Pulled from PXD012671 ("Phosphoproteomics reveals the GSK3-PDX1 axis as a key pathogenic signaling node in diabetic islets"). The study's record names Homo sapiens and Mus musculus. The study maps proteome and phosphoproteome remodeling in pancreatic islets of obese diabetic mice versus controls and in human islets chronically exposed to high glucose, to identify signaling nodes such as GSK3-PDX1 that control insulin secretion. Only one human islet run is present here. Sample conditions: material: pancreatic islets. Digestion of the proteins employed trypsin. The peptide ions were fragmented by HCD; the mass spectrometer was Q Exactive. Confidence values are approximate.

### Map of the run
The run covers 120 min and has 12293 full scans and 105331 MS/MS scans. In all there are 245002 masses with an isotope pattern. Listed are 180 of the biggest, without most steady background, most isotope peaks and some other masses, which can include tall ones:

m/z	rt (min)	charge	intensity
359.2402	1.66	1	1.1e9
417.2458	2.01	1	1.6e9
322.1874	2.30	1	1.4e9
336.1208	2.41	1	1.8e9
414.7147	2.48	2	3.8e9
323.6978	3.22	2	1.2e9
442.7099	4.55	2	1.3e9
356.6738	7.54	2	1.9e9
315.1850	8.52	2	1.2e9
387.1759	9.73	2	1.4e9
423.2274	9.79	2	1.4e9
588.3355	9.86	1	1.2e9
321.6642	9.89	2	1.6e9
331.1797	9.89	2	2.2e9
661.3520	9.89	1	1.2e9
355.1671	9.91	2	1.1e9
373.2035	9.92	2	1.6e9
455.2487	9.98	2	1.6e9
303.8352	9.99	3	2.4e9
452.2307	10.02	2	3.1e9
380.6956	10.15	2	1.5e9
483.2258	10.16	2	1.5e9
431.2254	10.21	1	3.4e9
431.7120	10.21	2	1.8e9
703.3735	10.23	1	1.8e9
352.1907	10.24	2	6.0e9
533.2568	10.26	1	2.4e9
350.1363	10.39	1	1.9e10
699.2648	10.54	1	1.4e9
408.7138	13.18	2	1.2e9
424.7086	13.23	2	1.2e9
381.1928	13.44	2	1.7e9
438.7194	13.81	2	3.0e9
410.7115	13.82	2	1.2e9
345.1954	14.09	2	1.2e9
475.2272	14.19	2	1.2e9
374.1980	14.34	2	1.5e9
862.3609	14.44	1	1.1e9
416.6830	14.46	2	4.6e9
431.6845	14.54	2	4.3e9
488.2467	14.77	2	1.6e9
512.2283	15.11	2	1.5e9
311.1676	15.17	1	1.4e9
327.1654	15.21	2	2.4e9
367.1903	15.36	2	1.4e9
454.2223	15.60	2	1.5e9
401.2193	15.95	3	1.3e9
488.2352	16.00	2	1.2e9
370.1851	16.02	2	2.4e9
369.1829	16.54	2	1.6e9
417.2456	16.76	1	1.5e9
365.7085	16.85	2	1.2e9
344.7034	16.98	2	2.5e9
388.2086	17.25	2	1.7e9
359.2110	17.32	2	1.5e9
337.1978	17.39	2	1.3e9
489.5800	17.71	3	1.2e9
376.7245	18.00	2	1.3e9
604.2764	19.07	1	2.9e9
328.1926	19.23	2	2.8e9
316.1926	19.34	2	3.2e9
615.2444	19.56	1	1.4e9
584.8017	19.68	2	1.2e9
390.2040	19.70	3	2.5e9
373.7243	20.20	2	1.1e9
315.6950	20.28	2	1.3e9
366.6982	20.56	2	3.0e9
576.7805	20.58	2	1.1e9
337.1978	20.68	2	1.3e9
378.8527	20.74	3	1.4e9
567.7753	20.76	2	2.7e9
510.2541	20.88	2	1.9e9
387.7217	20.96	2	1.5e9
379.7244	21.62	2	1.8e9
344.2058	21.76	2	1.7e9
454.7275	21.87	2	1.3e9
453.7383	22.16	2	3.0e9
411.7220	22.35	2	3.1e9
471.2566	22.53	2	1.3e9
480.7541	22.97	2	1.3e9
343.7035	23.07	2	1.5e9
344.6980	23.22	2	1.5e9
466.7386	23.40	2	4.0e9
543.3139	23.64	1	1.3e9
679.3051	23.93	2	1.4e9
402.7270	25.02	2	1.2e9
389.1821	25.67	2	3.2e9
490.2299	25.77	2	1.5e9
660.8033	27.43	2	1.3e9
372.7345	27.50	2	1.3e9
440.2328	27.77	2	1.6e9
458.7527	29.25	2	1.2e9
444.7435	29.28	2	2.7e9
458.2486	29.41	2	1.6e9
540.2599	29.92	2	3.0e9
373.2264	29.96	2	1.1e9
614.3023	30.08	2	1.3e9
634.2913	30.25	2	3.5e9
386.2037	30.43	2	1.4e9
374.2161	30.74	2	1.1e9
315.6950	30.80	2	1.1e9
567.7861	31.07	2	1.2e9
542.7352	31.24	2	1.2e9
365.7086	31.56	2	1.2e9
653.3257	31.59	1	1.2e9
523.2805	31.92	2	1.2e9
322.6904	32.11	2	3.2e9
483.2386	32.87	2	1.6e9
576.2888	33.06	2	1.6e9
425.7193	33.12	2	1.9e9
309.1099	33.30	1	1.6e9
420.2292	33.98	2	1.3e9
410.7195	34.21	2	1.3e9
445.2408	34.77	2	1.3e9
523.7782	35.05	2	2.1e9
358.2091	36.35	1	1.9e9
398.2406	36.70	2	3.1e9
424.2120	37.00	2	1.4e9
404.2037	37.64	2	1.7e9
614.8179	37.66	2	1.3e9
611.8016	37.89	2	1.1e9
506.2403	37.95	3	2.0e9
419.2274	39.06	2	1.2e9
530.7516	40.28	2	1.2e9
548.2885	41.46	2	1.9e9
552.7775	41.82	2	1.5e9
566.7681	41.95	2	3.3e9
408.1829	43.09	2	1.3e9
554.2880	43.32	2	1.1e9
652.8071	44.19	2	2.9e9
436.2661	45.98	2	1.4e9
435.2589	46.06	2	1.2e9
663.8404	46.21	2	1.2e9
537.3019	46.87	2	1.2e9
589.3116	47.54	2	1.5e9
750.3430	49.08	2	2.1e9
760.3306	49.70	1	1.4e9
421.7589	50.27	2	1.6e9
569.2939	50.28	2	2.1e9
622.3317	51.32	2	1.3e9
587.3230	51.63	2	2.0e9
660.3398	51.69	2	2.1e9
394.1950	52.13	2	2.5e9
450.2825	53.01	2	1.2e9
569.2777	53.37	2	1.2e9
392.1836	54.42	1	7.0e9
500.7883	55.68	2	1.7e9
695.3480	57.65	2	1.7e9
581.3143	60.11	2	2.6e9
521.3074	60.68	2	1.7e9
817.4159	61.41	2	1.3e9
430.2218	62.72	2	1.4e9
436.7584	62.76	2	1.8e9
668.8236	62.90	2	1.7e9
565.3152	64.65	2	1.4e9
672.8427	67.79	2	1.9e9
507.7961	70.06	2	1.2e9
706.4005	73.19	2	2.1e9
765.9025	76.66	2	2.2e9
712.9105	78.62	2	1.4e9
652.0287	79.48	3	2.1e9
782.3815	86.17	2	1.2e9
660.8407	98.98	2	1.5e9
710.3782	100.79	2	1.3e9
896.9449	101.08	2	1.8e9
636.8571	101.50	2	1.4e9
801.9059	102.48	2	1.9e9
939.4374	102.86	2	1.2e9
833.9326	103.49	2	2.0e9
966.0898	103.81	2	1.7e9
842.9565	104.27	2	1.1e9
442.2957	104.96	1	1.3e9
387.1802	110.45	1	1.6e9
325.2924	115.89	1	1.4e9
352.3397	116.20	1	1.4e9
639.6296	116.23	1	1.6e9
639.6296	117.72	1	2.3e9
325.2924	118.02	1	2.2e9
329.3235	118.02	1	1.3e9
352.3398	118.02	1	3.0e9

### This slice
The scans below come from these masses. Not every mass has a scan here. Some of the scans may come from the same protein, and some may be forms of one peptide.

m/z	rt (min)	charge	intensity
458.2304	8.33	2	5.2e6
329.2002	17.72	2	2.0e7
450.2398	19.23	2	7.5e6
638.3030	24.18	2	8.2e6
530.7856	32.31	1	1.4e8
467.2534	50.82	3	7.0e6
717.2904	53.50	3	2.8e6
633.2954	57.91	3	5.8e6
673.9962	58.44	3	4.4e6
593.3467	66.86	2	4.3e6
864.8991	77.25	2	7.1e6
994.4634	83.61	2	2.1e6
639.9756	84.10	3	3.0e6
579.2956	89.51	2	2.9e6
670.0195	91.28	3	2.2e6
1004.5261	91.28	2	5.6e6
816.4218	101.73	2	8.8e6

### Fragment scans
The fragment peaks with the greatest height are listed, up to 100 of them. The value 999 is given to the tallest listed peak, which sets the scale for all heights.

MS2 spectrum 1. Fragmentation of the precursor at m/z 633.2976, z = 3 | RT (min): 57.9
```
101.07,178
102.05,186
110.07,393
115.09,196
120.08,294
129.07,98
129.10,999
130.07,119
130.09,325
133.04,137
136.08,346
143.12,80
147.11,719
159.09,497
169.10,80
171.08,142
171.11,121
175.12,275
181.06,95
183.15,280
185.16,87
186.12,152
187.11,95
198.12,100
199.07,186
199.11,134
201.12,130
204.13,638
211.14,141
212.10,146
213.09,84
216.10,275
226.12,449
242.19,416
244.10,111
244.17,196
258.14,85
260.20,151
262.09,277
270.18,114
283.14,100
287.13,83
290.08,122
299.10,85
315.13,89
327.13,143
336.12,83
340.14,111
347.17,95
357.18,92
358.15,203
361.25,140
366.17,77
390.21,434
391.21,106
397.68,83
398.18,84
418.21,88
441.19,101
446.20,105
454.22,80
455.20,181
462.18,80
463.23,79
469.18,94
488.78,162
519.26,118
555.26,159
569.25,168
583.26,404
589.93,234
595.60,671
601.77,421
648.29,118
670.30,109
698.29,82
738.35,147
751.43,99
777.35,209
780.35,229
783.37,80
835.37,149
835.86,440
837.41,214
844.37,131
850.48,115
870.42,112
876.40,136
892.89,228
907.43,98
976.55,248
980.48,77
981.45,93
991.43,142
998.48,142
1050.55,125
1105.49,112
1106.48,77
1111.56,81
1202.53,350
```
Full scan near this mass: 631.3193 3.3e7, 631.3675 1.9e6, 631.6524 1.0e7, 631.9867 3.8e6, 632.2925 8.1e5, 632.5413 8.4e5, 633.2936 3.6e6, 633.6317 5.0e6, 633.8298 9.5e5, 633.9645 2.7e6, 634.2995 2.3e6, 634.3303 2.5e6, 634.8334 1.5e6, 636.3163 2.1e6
Suggested sequence: LPQGYHPNDVEEEWGK (very strong, 99%)
Explained peaks:
imm. Q 101.07
imm. E 102.05
imm. H 110.07
y1-H2O 129.10
y1-NH3 130.09
imm. Y 136.08
y1 147.11
imm. W 159.09
a2 183.15
y2-H2O 186.12
y2-NH3 187.11
y2 204.13
b2 211.14
PQG internal 283.14
PND internal 327.13
GYH internal 358.15
y3 390.21
YHP internal 398.18
PQGY internal 446.20
b8^2 454.22
y4 519.26
PQGYH internal 583.26
y15^3 595.60
y10^2 601.77
y5 648.29
y11^2 670.30
y6 777.35
y13^2 780.35
y14-H2O^2 835.37
y14-NH3^2 835.86
y14^2 844.37
y7 876.40
y15^2 892.89
b8 907.43
y8 991.43
y9 1105.49
y10 1202.53

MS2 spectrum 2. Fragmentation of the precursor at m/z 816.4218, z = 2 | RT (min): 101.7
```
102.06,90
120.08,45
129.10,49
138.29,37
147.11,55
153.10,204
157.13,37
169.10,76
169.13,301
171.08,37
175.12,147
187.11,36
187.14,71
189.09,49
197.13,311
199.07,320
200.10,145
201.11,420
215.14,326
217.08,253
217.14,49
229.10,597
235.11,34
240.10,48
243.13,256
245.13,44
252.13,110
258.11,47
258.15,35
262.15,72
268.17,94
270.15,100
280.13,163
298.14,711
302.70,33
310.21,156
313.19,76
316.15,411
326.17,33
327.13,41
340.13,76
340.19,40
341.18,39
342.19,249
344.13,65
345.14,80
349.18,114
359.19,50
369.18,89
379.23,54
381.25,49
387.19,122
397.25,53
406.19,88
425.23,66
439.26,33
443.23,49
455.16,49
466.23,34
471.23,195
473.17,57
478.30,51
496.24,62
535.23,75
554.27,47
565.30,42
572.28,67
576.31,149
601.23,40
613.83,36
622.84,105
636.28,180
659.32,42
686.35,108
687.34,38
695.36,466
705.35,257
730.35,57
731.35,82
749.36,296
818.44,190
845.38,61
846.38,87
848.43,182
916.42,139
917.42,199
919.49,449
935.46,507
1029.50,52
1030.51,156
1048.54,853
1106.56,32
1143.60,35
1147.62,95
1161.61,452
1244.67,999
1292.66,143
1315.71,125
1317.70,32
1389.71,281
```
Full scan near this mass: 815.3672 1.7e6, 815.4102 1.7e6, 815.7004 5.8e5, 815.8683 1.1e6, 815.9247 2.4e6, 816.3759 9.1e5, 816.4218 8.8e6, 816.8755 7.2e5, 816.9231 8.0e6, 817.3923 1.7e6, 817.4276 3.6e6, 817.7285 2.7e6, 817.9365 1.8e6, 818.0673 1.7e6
Suggested sequence: IEPMLETLENLSSR (very strong, 99%)
Explained peaks:
imm. E 102.06
y1 175.12
a2 215.14
b2 243.13
y2 262.15
b3 340.19
PML internal 342.19
y3 349.18
a4 443.23
b4 471.23
PMLET internal 572.28
y5 576.31
y12-H2O^2 686.35
y6-H2O 687.34
y12^2 695.36
y6 705.35
y7 818.44
y8 919.49
y9-H2O 1030.51
y9 1048.54
y10-H2O 1143.60
y10 1161.61
y11 1292.66
y12 1389.71

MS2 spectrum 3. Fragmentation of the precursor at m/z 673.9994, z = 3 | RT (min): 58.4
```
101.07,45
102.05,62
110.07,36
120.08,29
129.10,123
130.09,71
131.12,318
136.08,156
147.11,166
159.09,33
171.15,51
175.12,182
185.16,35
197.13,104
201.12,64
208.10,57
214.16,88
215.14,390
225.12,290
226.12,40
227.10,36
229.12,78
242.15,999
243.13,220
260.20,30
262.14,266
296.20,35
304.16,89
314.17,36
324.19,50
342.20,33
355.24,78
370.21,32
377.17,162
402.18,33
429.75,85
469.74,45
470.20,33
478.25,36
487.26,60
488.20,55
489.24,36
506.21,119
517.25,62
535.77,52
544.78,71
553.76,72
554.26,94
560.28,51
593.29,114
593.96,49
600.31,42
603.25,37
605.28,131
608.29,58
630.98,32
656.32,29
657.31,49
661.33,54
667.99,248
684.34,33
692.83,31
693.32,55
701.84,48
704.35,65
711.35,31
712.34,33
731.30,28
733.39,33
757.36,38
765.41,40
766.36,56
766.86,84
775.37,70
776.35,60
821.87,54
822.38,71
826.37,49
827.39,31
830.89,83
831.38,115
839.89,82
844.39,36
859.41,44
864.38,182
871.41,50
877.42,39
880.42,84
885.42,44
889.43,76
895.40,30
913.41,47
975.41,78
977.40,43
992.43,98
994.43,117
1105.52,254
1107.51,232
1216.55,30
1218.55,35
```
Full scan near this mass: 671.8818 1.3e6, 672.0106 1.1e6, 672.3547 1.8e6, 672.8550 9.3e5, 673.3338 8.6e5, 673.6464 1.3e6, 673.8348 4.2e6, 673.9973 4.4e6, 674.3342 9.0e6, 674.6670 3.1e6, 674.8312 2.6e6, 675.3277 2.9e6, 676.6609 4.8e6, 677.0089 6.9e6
Suggested sequence: ELVEFAQDDDRLREER (very strong, 99%)
Explained peaks:
imm. Q 101.07
a1 102.05
imm. F 120.08
y1 175.12
a2 215.14
b2-H2O 225.12
b2 243.13
y2 304.16
b3-H2O 324.19
b3 342.20
y6^2 429.75
y7-H2O^2 478.25
y8-H2O^2 535.77
y8^2 544.78
y9-H2O^2 593.29
y15^3 630.98
y10-H2O^2 657.31
precursor-H2O^3 667.99
y11-H2O^2 692.83
y11-NH3^2 693.32
y11^2 701.84
y12-H2O^2 766.36
y12-NH3^2 766.86
y12^2 775.37
y13-H2O^2 830.89
y13-NH3^2 831.38
y13^2 839.89
y14-H2O^2 880.42
y14^2 889.43
Probably mixed in: LQIQC(+57.02)VVEDDK, charge 2, m/z 673.84; its peaks: y1 147.11, b2 242.15, y2 262.14, b3 355.24, y3 377.17, y4 506.21, y5 605.28, y6 704.35, y7 864.38, y8 992.43, y9 1105.52

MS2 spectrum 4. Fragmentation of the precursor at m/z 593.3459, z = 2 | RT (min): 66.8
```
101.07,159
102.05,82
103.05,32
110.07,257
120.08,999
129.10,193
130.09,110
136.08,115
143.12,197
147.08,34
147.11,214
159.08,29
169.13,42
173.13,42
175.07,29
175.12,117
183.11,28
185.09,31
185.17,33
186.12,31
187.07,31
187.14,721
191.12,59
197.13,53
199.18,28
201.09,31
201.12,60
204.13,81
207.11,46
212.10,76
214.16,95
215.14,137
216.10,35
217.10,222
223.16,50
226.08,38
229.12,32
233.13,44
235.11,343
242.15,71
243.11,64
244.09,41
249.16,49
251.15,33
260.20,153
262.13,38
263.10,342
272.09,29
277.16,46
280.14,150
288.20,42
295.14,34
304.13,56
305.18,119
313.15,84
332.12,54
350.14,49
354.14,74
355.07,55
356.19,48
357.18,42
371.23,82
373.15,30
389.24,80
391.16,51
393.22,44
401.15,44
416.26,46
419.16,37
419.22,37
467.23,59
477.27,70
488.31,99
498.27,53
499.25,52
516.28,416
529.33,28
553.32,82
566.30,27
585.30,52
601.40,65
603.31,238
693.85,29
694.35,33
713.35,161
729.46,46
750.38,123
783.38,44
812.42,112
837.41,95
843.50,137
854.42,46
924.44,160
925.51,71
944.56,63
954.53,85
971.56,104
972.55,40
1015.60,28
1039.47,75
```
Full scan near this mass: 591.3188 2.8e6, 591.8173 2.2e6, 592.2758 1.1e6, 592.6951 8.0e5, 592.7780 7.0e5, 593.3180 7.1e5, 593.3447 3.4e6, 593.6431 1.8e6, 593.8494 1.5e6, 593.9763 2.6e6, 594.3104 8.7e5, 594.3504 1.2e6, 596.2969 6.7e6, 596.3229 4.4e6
Suggested sequence: TLQNQLVELK (very strong, 99%)
Explained peaks:
imm. Q 101.07
imm. E 102.05
y1-H2O 129.10
y1-NH3 130.09
y1 147.11
a2 187.14
b2-H2O 197.13
b2 215.14
y2 260.20
LQN internal 356.19
y3-H2O 371.23
y3 389.24
y8-H2O^2 477.27
y4 488.31
b5 585.30
y5 601.40
y6 729.46
y7 843.50
y8-NH3 954.53
y8 971.56
Probably mixed in: AAHIFNEALVC(+57.02)HQIR, charge 3, m/z 593.64; its peaks: y1 175.12, b3 280.14, y2 288.20, b4 393.22, y3 416.26, y4 553.32, y5 713.35, b7 783.38, y6 812.42, b8 854.42, y7 925.51

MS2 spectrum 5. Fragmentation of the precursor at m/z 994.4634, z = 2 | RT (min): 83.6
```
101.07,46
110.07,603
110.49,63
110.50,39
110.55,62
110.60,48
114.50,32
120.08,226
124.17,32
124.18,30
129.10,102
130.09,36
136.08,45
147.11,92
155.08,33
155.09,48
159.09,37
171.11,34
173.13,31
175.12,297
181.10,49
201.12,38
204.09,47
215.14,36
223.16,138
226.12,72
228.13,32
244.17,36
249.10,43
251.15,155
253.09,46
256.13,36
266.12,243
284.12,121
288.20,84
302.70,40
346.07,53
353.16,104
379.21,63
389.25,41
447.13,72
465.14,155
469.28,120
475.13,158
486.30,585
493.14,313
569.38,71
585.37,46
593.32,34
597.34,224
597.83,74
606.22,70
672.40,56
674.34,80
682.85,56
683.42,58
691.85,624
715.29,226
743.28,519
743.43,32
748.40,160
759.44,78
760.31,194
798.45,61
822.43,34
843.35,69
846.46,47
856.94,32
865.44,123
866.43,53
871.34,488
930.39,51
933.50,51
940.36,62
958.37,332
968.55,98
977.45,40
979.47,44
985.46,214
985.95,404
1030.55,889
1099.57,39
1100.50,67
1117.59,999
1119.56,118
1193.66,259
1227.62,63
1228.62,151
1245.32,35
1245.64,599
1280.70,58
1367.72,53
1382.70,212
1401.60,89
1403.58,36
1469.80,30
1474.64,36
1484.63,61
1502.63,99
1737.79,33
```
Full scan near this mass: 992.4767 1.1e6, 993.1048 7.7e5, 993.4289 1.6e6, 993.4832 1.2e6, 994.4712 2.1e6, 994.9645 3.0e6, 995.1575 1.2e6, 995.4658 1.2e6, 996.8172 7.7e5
Suggested sequence: C(+39.99)DSFLHQSPSSSSVPTLR (moderate, 75%)
Explained peaks:
imm. Q 101.07
imm. H 110.07
imm. F 120.08
y1 175.12
TL internal 215.14
LH-CO internal 223.16
LH internal 251.15
HQ internal 266.12
y2 288.20
b3 346.07
HQS internal 353.16
LHQ internal 379.21
y3 389.25
a4 465.14
y4-NH3 469.28
b4-H2O 475.13
y4 486.30
b4 493.14
y5 585.37
b5 606.22
y6 672.40
y13-H2O^2 682.85
y13^2 691.85
a6 715.29
b6 743.28
y14^2 748.40
y7 759.44
y8 846.46
y16-NH3^2 856.94
y16^2 865.44
b7 871.34
y9 933.50
b8-H2O 940.36
b8 958.37
precursor-H2O^2 985.46
precursor-NH3^2 985.95
y10 1030.55
y11-H2O 1099.57
y11 1117.59
y12-H2O 1227.62
y12-NH3 1228.62
y12 1245.64
y13 1382.70
b14 1502.63

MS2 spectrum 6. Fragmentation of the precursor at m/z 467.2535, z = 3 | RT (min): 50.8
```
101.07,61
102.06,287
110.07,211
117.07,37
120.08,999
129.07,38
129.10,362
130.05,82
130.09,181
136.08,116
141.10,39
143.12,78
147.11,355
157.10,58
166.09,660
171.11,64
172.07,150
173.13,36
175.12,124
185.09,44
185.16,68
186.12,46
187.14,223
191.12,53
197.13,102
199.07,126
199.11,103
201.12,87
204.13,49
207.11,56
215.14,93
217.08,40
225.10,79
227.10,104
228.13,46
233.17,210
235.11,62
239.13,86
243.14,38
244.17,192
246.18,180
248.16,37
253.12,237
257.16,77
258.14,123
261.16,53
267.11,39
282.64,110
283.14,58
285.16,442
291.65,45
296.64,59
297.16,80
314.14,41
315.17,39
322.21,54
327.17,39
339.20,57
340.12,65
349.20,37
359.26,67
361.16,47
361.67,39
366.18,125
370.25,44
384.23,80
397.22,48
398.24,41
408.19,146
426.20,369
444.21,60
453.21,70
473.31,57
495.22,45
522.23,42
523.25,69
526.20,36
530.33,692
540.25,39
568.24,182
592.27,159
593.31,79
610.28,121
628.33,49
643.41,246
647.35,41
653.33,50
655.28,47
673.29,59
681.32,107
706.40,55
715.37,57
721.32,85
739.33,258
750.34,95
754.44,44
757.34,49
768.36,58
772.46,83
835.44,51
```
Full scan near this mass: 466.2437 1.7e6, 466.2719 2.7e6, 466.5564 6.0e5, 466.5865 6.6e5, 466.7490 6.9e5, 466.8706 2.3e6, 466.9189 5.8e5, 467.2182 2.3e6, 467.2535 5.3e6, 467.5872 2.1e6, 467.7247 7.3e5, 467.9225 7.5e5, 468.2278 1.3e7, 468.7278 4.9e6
Suggested sequence: EGKEPSEIGNLVK (very strong, 99%)
Explained peaks:
a1 102.06
y1-H2O 129.10
y1-NH3 130.09
y1 147.11
y2 246.18
IGN internal 285.16
b3-H2O 297.16
EPS internal 314.14
b3 315.17
y6^2 322.21
y3 359.26
IGNL internal 398.24
b4-H2O 426.20
b4 444.21
y4 473.31
b5-H2O 523.25
y5 530.33
b6-H2O 610.28
y6 643.41
b7-H2O 739.33
y7-H2O 754.44
b7 757.34
y7 772.46

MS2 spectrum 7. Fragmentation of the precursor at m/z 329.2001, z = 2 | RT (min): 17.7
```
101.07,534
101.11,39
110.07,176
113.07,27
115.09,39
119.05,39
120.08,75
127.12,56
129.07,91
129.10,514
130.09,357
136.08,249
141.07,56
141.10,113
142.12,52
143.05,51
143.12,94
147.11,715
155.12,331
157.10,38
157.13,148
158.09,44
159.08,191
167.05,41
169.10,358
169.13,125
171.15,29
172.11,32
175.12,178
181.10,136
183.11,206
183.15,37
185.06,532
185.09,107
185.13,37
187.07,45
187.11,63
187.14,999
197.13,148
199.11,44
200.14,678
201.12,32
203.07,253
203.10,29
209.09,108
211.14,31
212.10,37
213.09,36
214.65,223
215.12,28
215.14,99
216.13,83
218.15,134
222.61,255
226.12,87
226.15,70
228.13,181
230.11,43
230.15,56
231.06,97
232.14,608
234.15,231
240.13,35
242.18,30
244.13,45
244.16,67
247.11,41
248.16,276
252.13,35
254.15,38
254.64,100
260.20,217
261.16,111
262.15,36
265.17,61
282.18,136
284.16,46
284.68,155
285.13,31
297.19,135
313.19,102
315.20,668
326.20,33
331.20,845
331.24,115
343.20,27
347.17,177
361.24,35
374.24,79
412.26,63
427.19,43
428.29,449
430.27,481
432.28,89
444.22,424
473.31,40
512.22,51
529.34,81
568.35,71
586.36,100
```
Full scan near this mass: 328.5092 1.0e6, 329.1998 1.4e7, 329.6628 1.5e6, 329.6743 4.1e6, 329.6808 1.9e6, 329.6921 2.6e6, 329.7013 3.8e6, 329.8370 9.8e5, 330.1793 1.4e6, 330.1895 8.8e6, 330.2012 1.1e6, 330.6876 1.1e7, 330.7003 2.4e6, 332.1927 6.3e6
Suggested sequence: AGTLPAK (very strong, 98%)
Explained peaks:
a2 101.07
imm. K 101.11
b2 129.07
y1-H2O 129.10
y1-NH3 130.09
y1 147.11
y2-H2O 200.14
y2-NH3 201.12
b3-H2O 212.10
y4^2 214.65
y2 218.15
b3 230.11
y5^2 265.17
LPA internal 282.18
y6-H2O^2 284.68
y3-H2O 297.19
y3 315.20
y4 428.29
y5 529.34
y6-H2O 568.35
y6 586.36

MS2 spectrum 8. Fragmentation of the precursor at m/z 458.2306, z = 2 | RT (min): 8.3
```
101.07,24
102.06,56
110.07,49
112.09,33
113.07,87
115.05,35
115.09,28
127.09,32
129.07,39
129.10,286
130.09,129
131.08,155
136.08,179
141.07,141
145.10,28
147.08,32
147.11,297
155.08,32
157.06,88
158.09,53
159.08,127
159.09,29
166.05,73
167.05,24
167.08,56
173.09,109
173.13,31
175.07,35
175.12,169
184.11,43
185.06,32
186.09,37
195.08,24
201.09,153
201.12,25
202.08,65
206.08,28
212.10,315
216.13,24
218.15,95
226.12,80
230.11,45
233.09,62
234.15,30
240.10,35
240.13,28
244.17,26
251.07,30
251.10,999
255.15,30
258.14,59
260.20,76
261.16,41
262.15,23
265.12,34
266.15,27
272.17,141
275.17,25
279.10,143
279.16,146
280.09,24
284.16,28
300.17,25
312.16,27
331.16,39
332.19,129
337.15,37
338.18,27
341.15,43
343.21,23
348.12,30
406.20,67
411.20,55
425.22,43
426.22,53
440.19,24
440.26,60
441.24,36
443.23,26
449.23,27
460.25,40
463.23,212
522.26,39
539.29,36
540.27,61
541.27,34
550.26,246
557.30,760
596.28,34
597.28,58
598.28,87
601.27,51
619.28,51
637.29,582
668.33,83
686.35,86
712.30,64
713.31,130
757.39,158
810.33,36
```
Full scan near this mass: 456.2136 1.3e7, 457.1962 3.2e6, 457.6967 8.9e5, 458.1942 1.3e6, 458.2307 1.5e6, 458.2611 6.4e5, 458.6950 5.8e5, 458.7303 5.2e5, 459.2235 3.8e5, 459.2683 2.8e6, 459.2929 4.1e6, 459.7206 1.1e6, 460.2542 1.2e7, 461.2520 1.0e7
Suggested sequence: GTAEPQGQK (very strong, 99%)
Explained peaks:
imm. Q 101.07
imm. E 102.06
y1-H2O 129.10
y1-NH3 130.09
a2 131.08
b2-H2O 141.07
y1 147.11
b2 159.08
b3-H2O 212.10
b3 230.11
y2-NH3 258.14
y2 275.17
y5^2 279.16
y3 332.19
b4-H2O 341.15
PQGQ internal 411.20
y4-NH3 443.23
precursor-H2O^2 449.23
y4 460.25
y5 557.30
y6-H2O 668.33
y6 686.35
y7 757.39

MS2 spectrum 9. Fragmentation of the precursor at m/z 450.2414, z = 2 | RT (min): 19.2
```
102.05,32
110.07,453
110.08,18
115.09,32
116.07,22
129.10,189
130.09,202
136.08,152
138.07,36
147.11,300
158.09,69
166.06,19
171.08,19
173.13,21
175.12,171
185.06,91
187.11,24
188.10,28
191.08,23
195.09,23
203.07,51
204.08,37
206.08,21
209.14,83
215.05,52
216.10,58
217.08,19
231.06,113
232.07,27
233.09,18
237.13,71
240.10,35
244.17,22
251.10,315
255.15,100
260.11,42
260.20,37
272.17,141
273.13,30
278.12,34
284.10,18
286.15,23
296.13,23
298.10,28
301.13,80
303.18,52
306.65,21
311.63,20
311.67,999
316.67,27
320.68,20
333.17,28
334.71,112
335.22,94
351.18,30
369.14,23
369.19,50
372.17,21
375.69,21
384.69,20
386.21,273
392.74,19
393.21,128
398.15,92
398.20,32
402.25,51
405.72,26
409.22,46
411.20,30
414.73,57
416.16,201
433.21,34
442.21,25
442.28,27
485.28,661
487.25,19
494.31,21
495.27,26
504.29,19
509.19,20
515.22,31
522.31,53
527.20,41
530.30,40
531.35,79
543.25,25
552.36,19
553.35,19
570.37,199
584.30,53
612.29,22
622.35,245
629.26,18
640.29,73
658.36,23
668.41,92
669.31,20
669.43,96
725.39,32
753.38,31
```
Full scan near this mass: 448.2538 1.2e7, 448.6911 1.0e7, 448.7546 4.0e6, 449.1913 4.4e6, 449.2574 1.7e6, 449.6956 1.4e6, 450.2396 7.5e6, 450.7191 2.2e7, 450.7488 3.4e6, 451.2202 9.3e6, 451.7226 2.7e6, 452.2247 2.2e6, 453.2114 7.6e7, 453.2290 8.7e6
Suggested sequence: AC(+57.02)HGTLIK (very strong, 99%)
Explained peaks:
imm. H 110.07
y1-H2O 129.10
y1-NH3 130.09
y1 147.11
a2 204.08
b2 232.07
y2 260.20
HGT-H2O internal 278.12
HGT internal 296.13
y6^2 334.71
b3 369.14
y7-H2O^2 405.72
HGTL internal 409.22
y7^2 414.73
b5-H2O 509.19
b5 527.20
y5 531.35
a6 612.29
b6 640.29
y6 668.41
b7 753.38

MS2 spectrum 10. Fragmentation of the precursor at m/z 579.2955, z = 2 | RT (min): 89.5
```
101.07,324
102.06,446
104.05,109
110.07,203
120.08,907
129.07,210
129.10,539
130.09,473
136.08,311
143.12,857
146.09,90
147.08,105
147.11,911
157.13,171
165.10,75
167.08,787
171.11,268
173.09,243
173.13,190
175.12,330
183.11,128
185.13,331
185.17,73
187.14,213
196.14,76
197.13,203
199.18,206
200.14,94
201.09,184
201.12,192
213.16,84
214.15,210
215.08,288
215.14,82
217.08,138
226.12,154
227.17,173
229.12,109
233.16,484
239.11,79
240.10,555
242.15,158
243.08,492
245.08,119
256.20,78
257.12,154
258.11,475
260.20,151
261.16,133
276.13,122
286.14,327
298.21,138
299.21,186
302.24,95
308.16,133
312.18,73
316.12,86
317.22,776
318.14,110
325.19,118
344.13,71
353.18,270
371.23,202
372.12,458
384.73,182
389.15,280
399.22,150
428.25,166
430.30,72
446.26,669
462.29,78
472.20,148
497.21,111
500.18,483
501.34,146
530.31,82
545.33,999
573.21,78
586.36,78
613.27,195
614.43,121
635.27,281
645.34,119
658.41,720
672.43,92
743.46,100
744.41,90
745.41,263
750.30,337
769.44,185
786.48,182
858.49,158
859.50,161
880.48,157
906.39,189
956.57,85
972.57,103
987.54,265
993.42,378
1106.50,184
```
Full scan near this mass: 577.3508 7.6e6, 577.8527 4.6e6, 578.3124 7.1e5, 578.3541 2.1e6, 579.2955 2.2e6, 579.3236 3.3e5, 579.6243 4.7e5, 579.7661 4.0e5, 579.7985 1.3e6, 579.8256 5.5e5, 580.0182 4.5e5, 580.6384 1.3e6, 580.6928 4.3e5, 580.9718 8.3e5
Suggested sequence: (-17.03)-QMEQIVEGIK (very strong, 99%)
Explained peaks:
imm. Q 101.07
imm. E 102.06
imm. M 104.05
y1-H2O 129.10
y1-NH3 130.09
y1 147.11
a2 215.08
b2 243.08
y2 260.20
VEG internal 286.14
y3 317.22
a3 344.13
b3 372.12
y7-H2O^2 384.73
MEQ internal 389.15
IVEG internal 399.22
y4-H2O 428.25
y4 446.26
b4 500.18
y5 545.33
b5 613.27
y6 658.41
y7-NH3 769.44
y7 786.48

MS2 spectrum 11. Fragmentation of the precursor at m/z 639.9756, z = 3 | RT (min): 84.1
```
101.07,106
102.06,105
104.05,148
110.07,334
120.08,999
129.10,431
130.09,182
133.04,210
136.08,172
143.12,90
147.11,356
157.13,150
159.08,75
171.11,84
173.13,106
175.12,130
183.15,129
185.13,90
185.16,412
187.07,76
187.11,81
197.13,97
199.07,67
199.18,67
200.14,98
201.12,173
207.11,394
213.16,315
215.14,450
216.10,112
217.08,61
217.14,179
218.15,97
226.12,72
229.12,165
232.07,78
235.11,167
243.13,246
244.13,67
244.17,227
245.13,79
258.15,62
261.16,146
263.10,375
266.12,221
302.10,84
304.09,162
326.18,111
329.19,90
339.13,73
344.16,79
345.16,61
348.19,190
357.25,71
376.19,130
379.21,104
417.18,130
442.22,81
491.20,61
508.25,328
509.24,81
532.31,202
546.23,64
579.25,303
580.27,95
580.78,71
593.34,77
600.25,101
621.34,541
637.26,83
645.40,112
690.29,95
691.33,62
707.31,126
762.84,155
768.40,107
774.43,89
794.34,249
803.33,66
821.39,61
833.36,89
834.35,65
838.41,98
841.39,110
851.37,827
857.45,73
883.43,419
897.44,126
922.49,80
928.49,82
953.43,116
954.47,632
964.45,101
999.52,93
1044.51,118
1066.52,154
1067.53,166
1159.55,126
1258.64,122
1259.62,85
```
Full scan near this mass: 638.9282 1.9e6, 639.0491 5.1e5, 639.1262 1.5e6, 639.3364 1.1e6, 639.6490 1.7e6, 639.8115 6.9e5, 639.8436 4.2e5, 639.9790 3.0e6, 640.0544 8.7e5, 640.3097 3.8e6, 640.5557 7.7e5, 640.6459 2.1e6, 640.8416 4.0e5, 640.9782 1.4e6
Suggested sequence: HQLEIFDALGSQAC(+57.02)SNK (very strong, 99%)
Explained peaks:
imm. Q 101.07
imm. E 102.06
imm. H 110.07
imm. F 120.08
y1-H2O 129.10
y1-NH3 130.09
imm. C(cam) 133.04
LG-CO internal 143.12
y1 147.11
AL-CO internal 157.13
DA-CO internal 159.08
LG internal 171.11
AL internal 185.13
DA internal 187.07
LE-CO internal 215.14
SQ internal 216.10
AC(+57.02) internal 232.07
LE internal 243.13
y2-NH3 244.13
LGS internal 258.15
y2 261.16
FD internal 263.10
b2 266.12
GSQA internal 344.16
y6-H2O^2 345.16
y3 348.19
b6-NH3^2 376.19
b3 379.21
y8-H2O^2 417.18
b7^2 442.22
y4-NH3 491.20
b4 508.25
y10-H2O^2 509.24
y5 579.25
a5 593.34
b5 621.34
y6-NH3 690.29
y6 707.31
b6 768.40
y7 794.34
y8-H2O 833.36
y8-NH3 834.35
y8 851.37
b7 883.43
b8 954.47
y9 964.45

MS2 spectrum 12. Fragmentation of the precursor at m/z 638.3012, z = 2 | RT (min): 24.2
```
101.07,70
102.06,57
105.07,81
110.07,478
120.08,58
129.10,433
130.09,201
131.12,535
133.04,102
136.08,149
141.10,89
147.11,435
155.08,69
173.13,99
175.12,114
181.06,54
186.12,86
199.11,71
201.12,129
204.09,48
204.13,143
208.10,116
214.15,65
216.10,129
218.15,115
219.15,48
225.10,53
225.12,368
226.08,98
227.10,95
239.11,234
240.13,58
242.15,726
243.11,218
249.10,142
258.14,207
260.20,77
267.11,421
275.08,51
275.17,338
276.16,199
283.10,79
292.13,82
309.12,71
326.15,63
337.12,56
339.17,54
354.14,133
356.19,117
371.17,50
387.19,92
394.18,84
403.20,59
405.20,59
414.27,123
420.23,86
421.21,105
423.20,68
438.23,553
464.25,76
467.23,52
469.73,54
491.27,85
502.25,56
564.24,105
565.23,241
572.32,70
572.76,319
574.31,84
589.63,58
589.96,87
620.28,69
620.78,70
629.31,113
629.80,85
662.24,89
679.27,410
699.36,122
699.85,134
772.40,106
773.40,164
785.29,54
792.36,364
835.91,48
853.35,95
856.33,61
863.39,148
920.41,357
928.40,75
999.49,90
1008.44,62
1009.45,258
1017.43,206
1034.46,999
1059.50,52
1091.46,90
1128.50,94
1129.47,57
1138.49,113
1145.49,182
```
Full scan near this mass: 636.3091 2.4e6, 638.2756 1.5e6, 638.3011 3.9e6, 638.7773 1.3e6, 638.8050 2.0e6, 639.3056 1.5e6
Suggested sequence: IQNGALNC(+57.02)EEK (very strong, 99%)
Explained peaks:
imm. Q 101.07
imm. E 102.06
y1-H2O 129.10
y1-NH3 130.09
imm. C(cam) 133.04
y1 147.11
a2 214.15
b2-NH3 225.12
b2 242.15
NGA internal 243.11
y2-H2O 258.14
y2 276.16
b3-NH3 339.17
b3 356.19
QNGA internal 371.17
y3-H2O 387.19
y3 405.20
y7-H2O^2 423.20
y4 565.23
y10-H2O^2 572.76
y5-NH3 662.24
y5 679.27
y6 792.36
y7 863.39
y8 920.41
y9-NH3 1017.43
y9 1034.46
y10-NH3 1145.49
Probably mixed in: HEGVSC(+57.02)DAC(+57.02)LK, charge 2, m/z 638.28; its peaks: y2 260.20, b2 267.11, y3 420.23, y4 491.27, b7 785.29, y7 853.35, y10 1138.49

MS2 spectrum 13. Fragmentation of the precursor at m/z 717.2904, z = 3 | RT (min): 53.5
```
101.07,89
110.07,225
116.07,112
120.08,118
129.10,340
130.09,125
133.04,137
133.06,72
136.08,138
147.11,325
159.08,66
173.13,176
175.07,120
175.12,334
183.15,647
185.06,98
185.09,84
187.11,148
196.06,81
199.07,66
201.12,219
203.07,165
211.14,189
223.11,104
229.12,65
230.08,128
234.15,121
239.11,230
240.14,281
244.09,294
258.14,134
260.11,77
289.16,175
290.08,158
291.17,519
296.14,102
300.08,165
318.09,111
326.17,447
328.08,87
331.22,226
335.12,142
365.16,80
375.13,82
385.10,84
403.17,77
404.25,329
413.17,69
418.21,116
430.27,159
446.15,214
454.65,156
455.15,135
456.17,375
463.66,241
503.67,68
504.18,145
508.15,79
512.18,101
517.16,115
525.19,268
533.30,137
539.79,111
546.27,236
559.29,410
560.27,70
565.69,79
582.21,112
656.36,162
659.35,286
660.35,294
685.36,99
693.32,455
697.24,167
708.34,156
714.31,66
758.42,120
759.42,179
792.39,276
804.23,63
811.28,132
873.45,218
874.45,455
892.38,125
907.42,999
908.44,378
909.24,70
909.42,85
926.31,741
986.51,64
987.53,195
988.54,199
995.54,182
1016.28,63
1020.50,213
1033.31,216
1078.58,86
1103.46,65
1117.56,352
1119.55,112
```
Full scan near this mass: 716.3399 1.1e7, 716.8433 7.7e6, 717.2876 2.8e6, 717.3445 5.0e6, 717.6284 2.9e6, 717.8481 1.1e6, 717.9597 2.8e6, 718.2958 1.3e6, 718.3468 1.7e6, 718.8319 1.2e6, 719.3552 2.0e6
Suggested sequence: unknown

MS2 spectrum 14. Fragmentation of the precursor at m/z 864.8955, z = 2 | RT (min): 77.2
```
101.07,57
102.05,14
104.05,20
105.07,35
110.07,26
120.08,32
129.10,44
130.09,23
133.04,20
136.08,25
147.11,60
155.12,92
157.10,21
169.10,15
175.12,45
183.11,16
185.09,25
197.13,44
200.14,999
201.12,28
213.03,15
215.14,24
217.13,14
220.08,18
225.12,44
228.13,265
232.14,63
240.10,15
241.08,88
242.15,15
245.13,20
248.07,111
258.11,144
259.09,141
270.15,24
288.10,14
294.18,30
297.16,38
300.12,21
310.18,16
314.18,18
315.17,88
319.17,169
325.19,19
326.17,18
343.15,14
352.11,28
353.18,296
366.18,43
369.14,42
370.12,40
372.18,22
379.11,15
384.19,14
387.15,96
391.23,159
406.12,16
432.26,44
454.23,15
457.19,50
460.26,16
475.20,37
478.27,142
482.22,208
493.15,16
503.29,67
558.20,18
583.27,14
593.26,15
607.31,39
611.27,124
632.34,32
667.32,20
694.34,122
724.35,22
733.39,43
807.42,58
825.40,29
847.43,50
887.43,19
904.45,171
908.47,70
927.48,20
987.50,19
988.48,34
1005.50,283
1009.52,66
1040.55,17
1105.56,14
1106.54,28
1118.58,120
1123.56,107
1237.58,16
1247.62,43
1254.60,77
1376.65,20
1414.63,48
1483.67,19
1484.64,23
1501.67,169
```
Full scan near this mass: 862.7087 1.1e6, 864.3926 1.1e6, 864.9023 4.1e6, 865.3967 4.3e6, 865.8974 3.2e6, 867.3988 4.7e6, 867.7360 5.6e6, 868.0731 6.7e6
Suggested sequence: (+57.02)-GISC(+57.02)MNTTLSESPFK (very weak, 35%)
Explained peaks:
imm. E 102.05
imm. M 104.05
imm. F 120.08
y1-H2O 129.10
y1-NH3 130.09
imm. C(cam) 133.04
y1 147.11
SP-CO internal 157.10
IS-H2O internal 183.11
SP internal 185.09
TL-H2O internal 197.13
a2 200.14
IS internal 201.12
TL internal 215.14
PF-CO internal 217.13
SC(+57.02)-CO internal 220.08
b2 228.13
PF internal 245.13
SC(+57.02) internal 248.07
y2 294.18
b3-H2O 297.16
b3 315.17
SC(+57.02)M internal 379.11
y3 391.23
C(+57.02)MN internal 406.12
b4-H2O 457.19
y4-H2O 460.26
b4 475.20
y4 478.27
y5 607.31
y6 694.34
y7 807.42
y8 908.47
y9 1009.52
y10-H2O 1105.56
y10-NH3 1106.54
y10 1123.56
y11-NH3 1237.58
y11 1254.60
y12 1414.63
y13-H2O 1483.67
y13-NH3 1484.64
y13 1501.67

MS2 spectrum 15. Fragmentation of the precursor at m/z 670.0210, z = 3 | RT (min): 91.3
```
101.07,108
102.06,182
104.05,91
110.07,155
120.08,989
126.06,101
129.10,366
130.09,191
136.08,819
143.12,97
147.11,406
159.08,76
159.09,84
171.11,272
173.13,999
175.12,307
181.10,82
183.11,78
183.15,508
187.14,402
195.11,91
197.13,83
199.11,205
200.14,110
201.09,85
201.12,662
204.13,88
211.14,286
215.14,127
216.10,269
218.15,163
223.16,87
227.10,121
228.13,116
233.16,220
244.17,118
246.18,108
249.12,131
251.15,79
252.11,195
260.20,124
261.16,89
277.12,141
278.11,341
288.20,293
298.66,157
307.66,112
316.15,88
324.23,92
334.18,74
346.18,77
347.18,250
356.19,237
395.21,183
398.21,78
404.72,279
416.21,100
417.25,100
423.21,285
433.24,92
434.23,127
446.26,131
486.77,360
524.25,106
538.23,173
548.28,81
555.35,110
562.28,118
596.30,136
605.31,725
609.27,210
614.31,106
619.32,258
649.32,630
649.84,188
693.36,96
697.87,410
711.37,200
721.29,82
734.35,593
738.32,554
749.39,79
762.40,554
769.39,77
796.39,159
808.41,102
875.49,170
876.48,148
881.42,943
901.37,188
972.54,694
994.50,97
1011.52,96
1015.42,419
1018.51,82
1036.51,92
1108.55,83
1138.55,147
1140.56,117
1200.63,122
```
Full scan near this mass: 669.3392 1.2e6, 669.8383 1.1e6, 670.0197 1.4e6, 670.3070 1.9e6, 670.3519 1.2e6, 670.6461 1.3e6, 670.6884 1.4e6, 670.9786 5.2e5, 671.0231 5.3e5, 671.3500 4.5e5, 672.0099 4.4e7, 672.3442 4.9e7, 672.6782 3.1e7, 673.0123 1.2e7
Suggested sequence: SLSQPTPPPMPILSQSEAK (very strong, 99%)
Explained peaks:
imm. Q 101.07
imm. E 102.06
imm. M 104.05
y1-H2O 129.10
y1-NH3 130.09
y1 147.11
a2 173.13
b2-H2O 183.11
y2-H2O 200.14
b2 201.12
y2 218.15
y6-H2O^2 316.15
PIL internal 324.23
b4-H2O 398.21
b4 416.21
PPPM internal 423.21
y4 434.23
y9^2 486.77
y5 562.28
b6-H2O 596.30
b6 614.31
y6 649.32
b7-H2O 693.36
y13^2 697.87
b7 711.37
y7 762.40
b8 808.41
y8 875.49
y9 972.54
b10-H2O 1018.51
b10 1036.51
y11 1200.63

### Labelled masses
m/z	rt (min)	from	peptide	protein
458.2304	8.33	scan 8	GTAEPQGQK	ABHD16A
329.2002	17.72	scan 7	AGTLPAK	PTGR3
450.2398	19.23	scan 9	AC(+57.02)HGTLIK	MACF1
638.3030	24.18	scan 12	IQNGALNC(+57.02)EEK	MACF1
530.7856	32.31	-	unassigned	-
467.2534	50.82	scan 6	EGKEPSEIGNLVK	MACF1
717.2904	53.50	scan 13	unassigned	-
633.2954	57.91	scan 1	LPQGYHPNDVEEEWGK	MACF1
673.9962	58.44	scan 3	ELVEFAQDDDRLREER	CLINT1
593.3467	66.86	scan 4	TLQNQLVELK	MACF1
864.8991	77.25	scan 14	(+57.02)-GISC(+57.02)MNTTLSESPFK (only a guess)	PPA1, if the peptide is right
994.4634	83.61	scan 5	C(+39.99)DSFLHQSPSSSSVPTLR (uncertain)	MACF1, if the peptide is right
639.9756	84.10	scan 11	HQLEIFDALGSQAC(+57.02)SNK	MACF1
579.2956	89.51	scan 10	(-17.03)-QMEQIVEGIK	CCDC93
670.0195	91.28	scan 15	SLSQPTPPPMPILSQSEAK	MACF1
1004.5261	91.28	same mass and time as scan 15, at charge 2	SLSQPTPPPMPILSQSEAK	MACF1
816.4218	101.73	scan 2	IEPMLETLENLSSR	MACF1

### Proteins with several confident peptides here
- Scans 1, 2, 4, 6, 9, 11, 12 and 15: 8 peptides of Microtubule-actin cross-linking factor 1, isoforms 1/2/3/4/5 (MACF1, Q9UPN3). These scans cover residues 392-407, 436-446, 1282-1289, 3958-3970, 4877-4886, 5036-5052, 5900-5913 and 6967-6985 of its 7388 residues. Scan 5 may belong here too.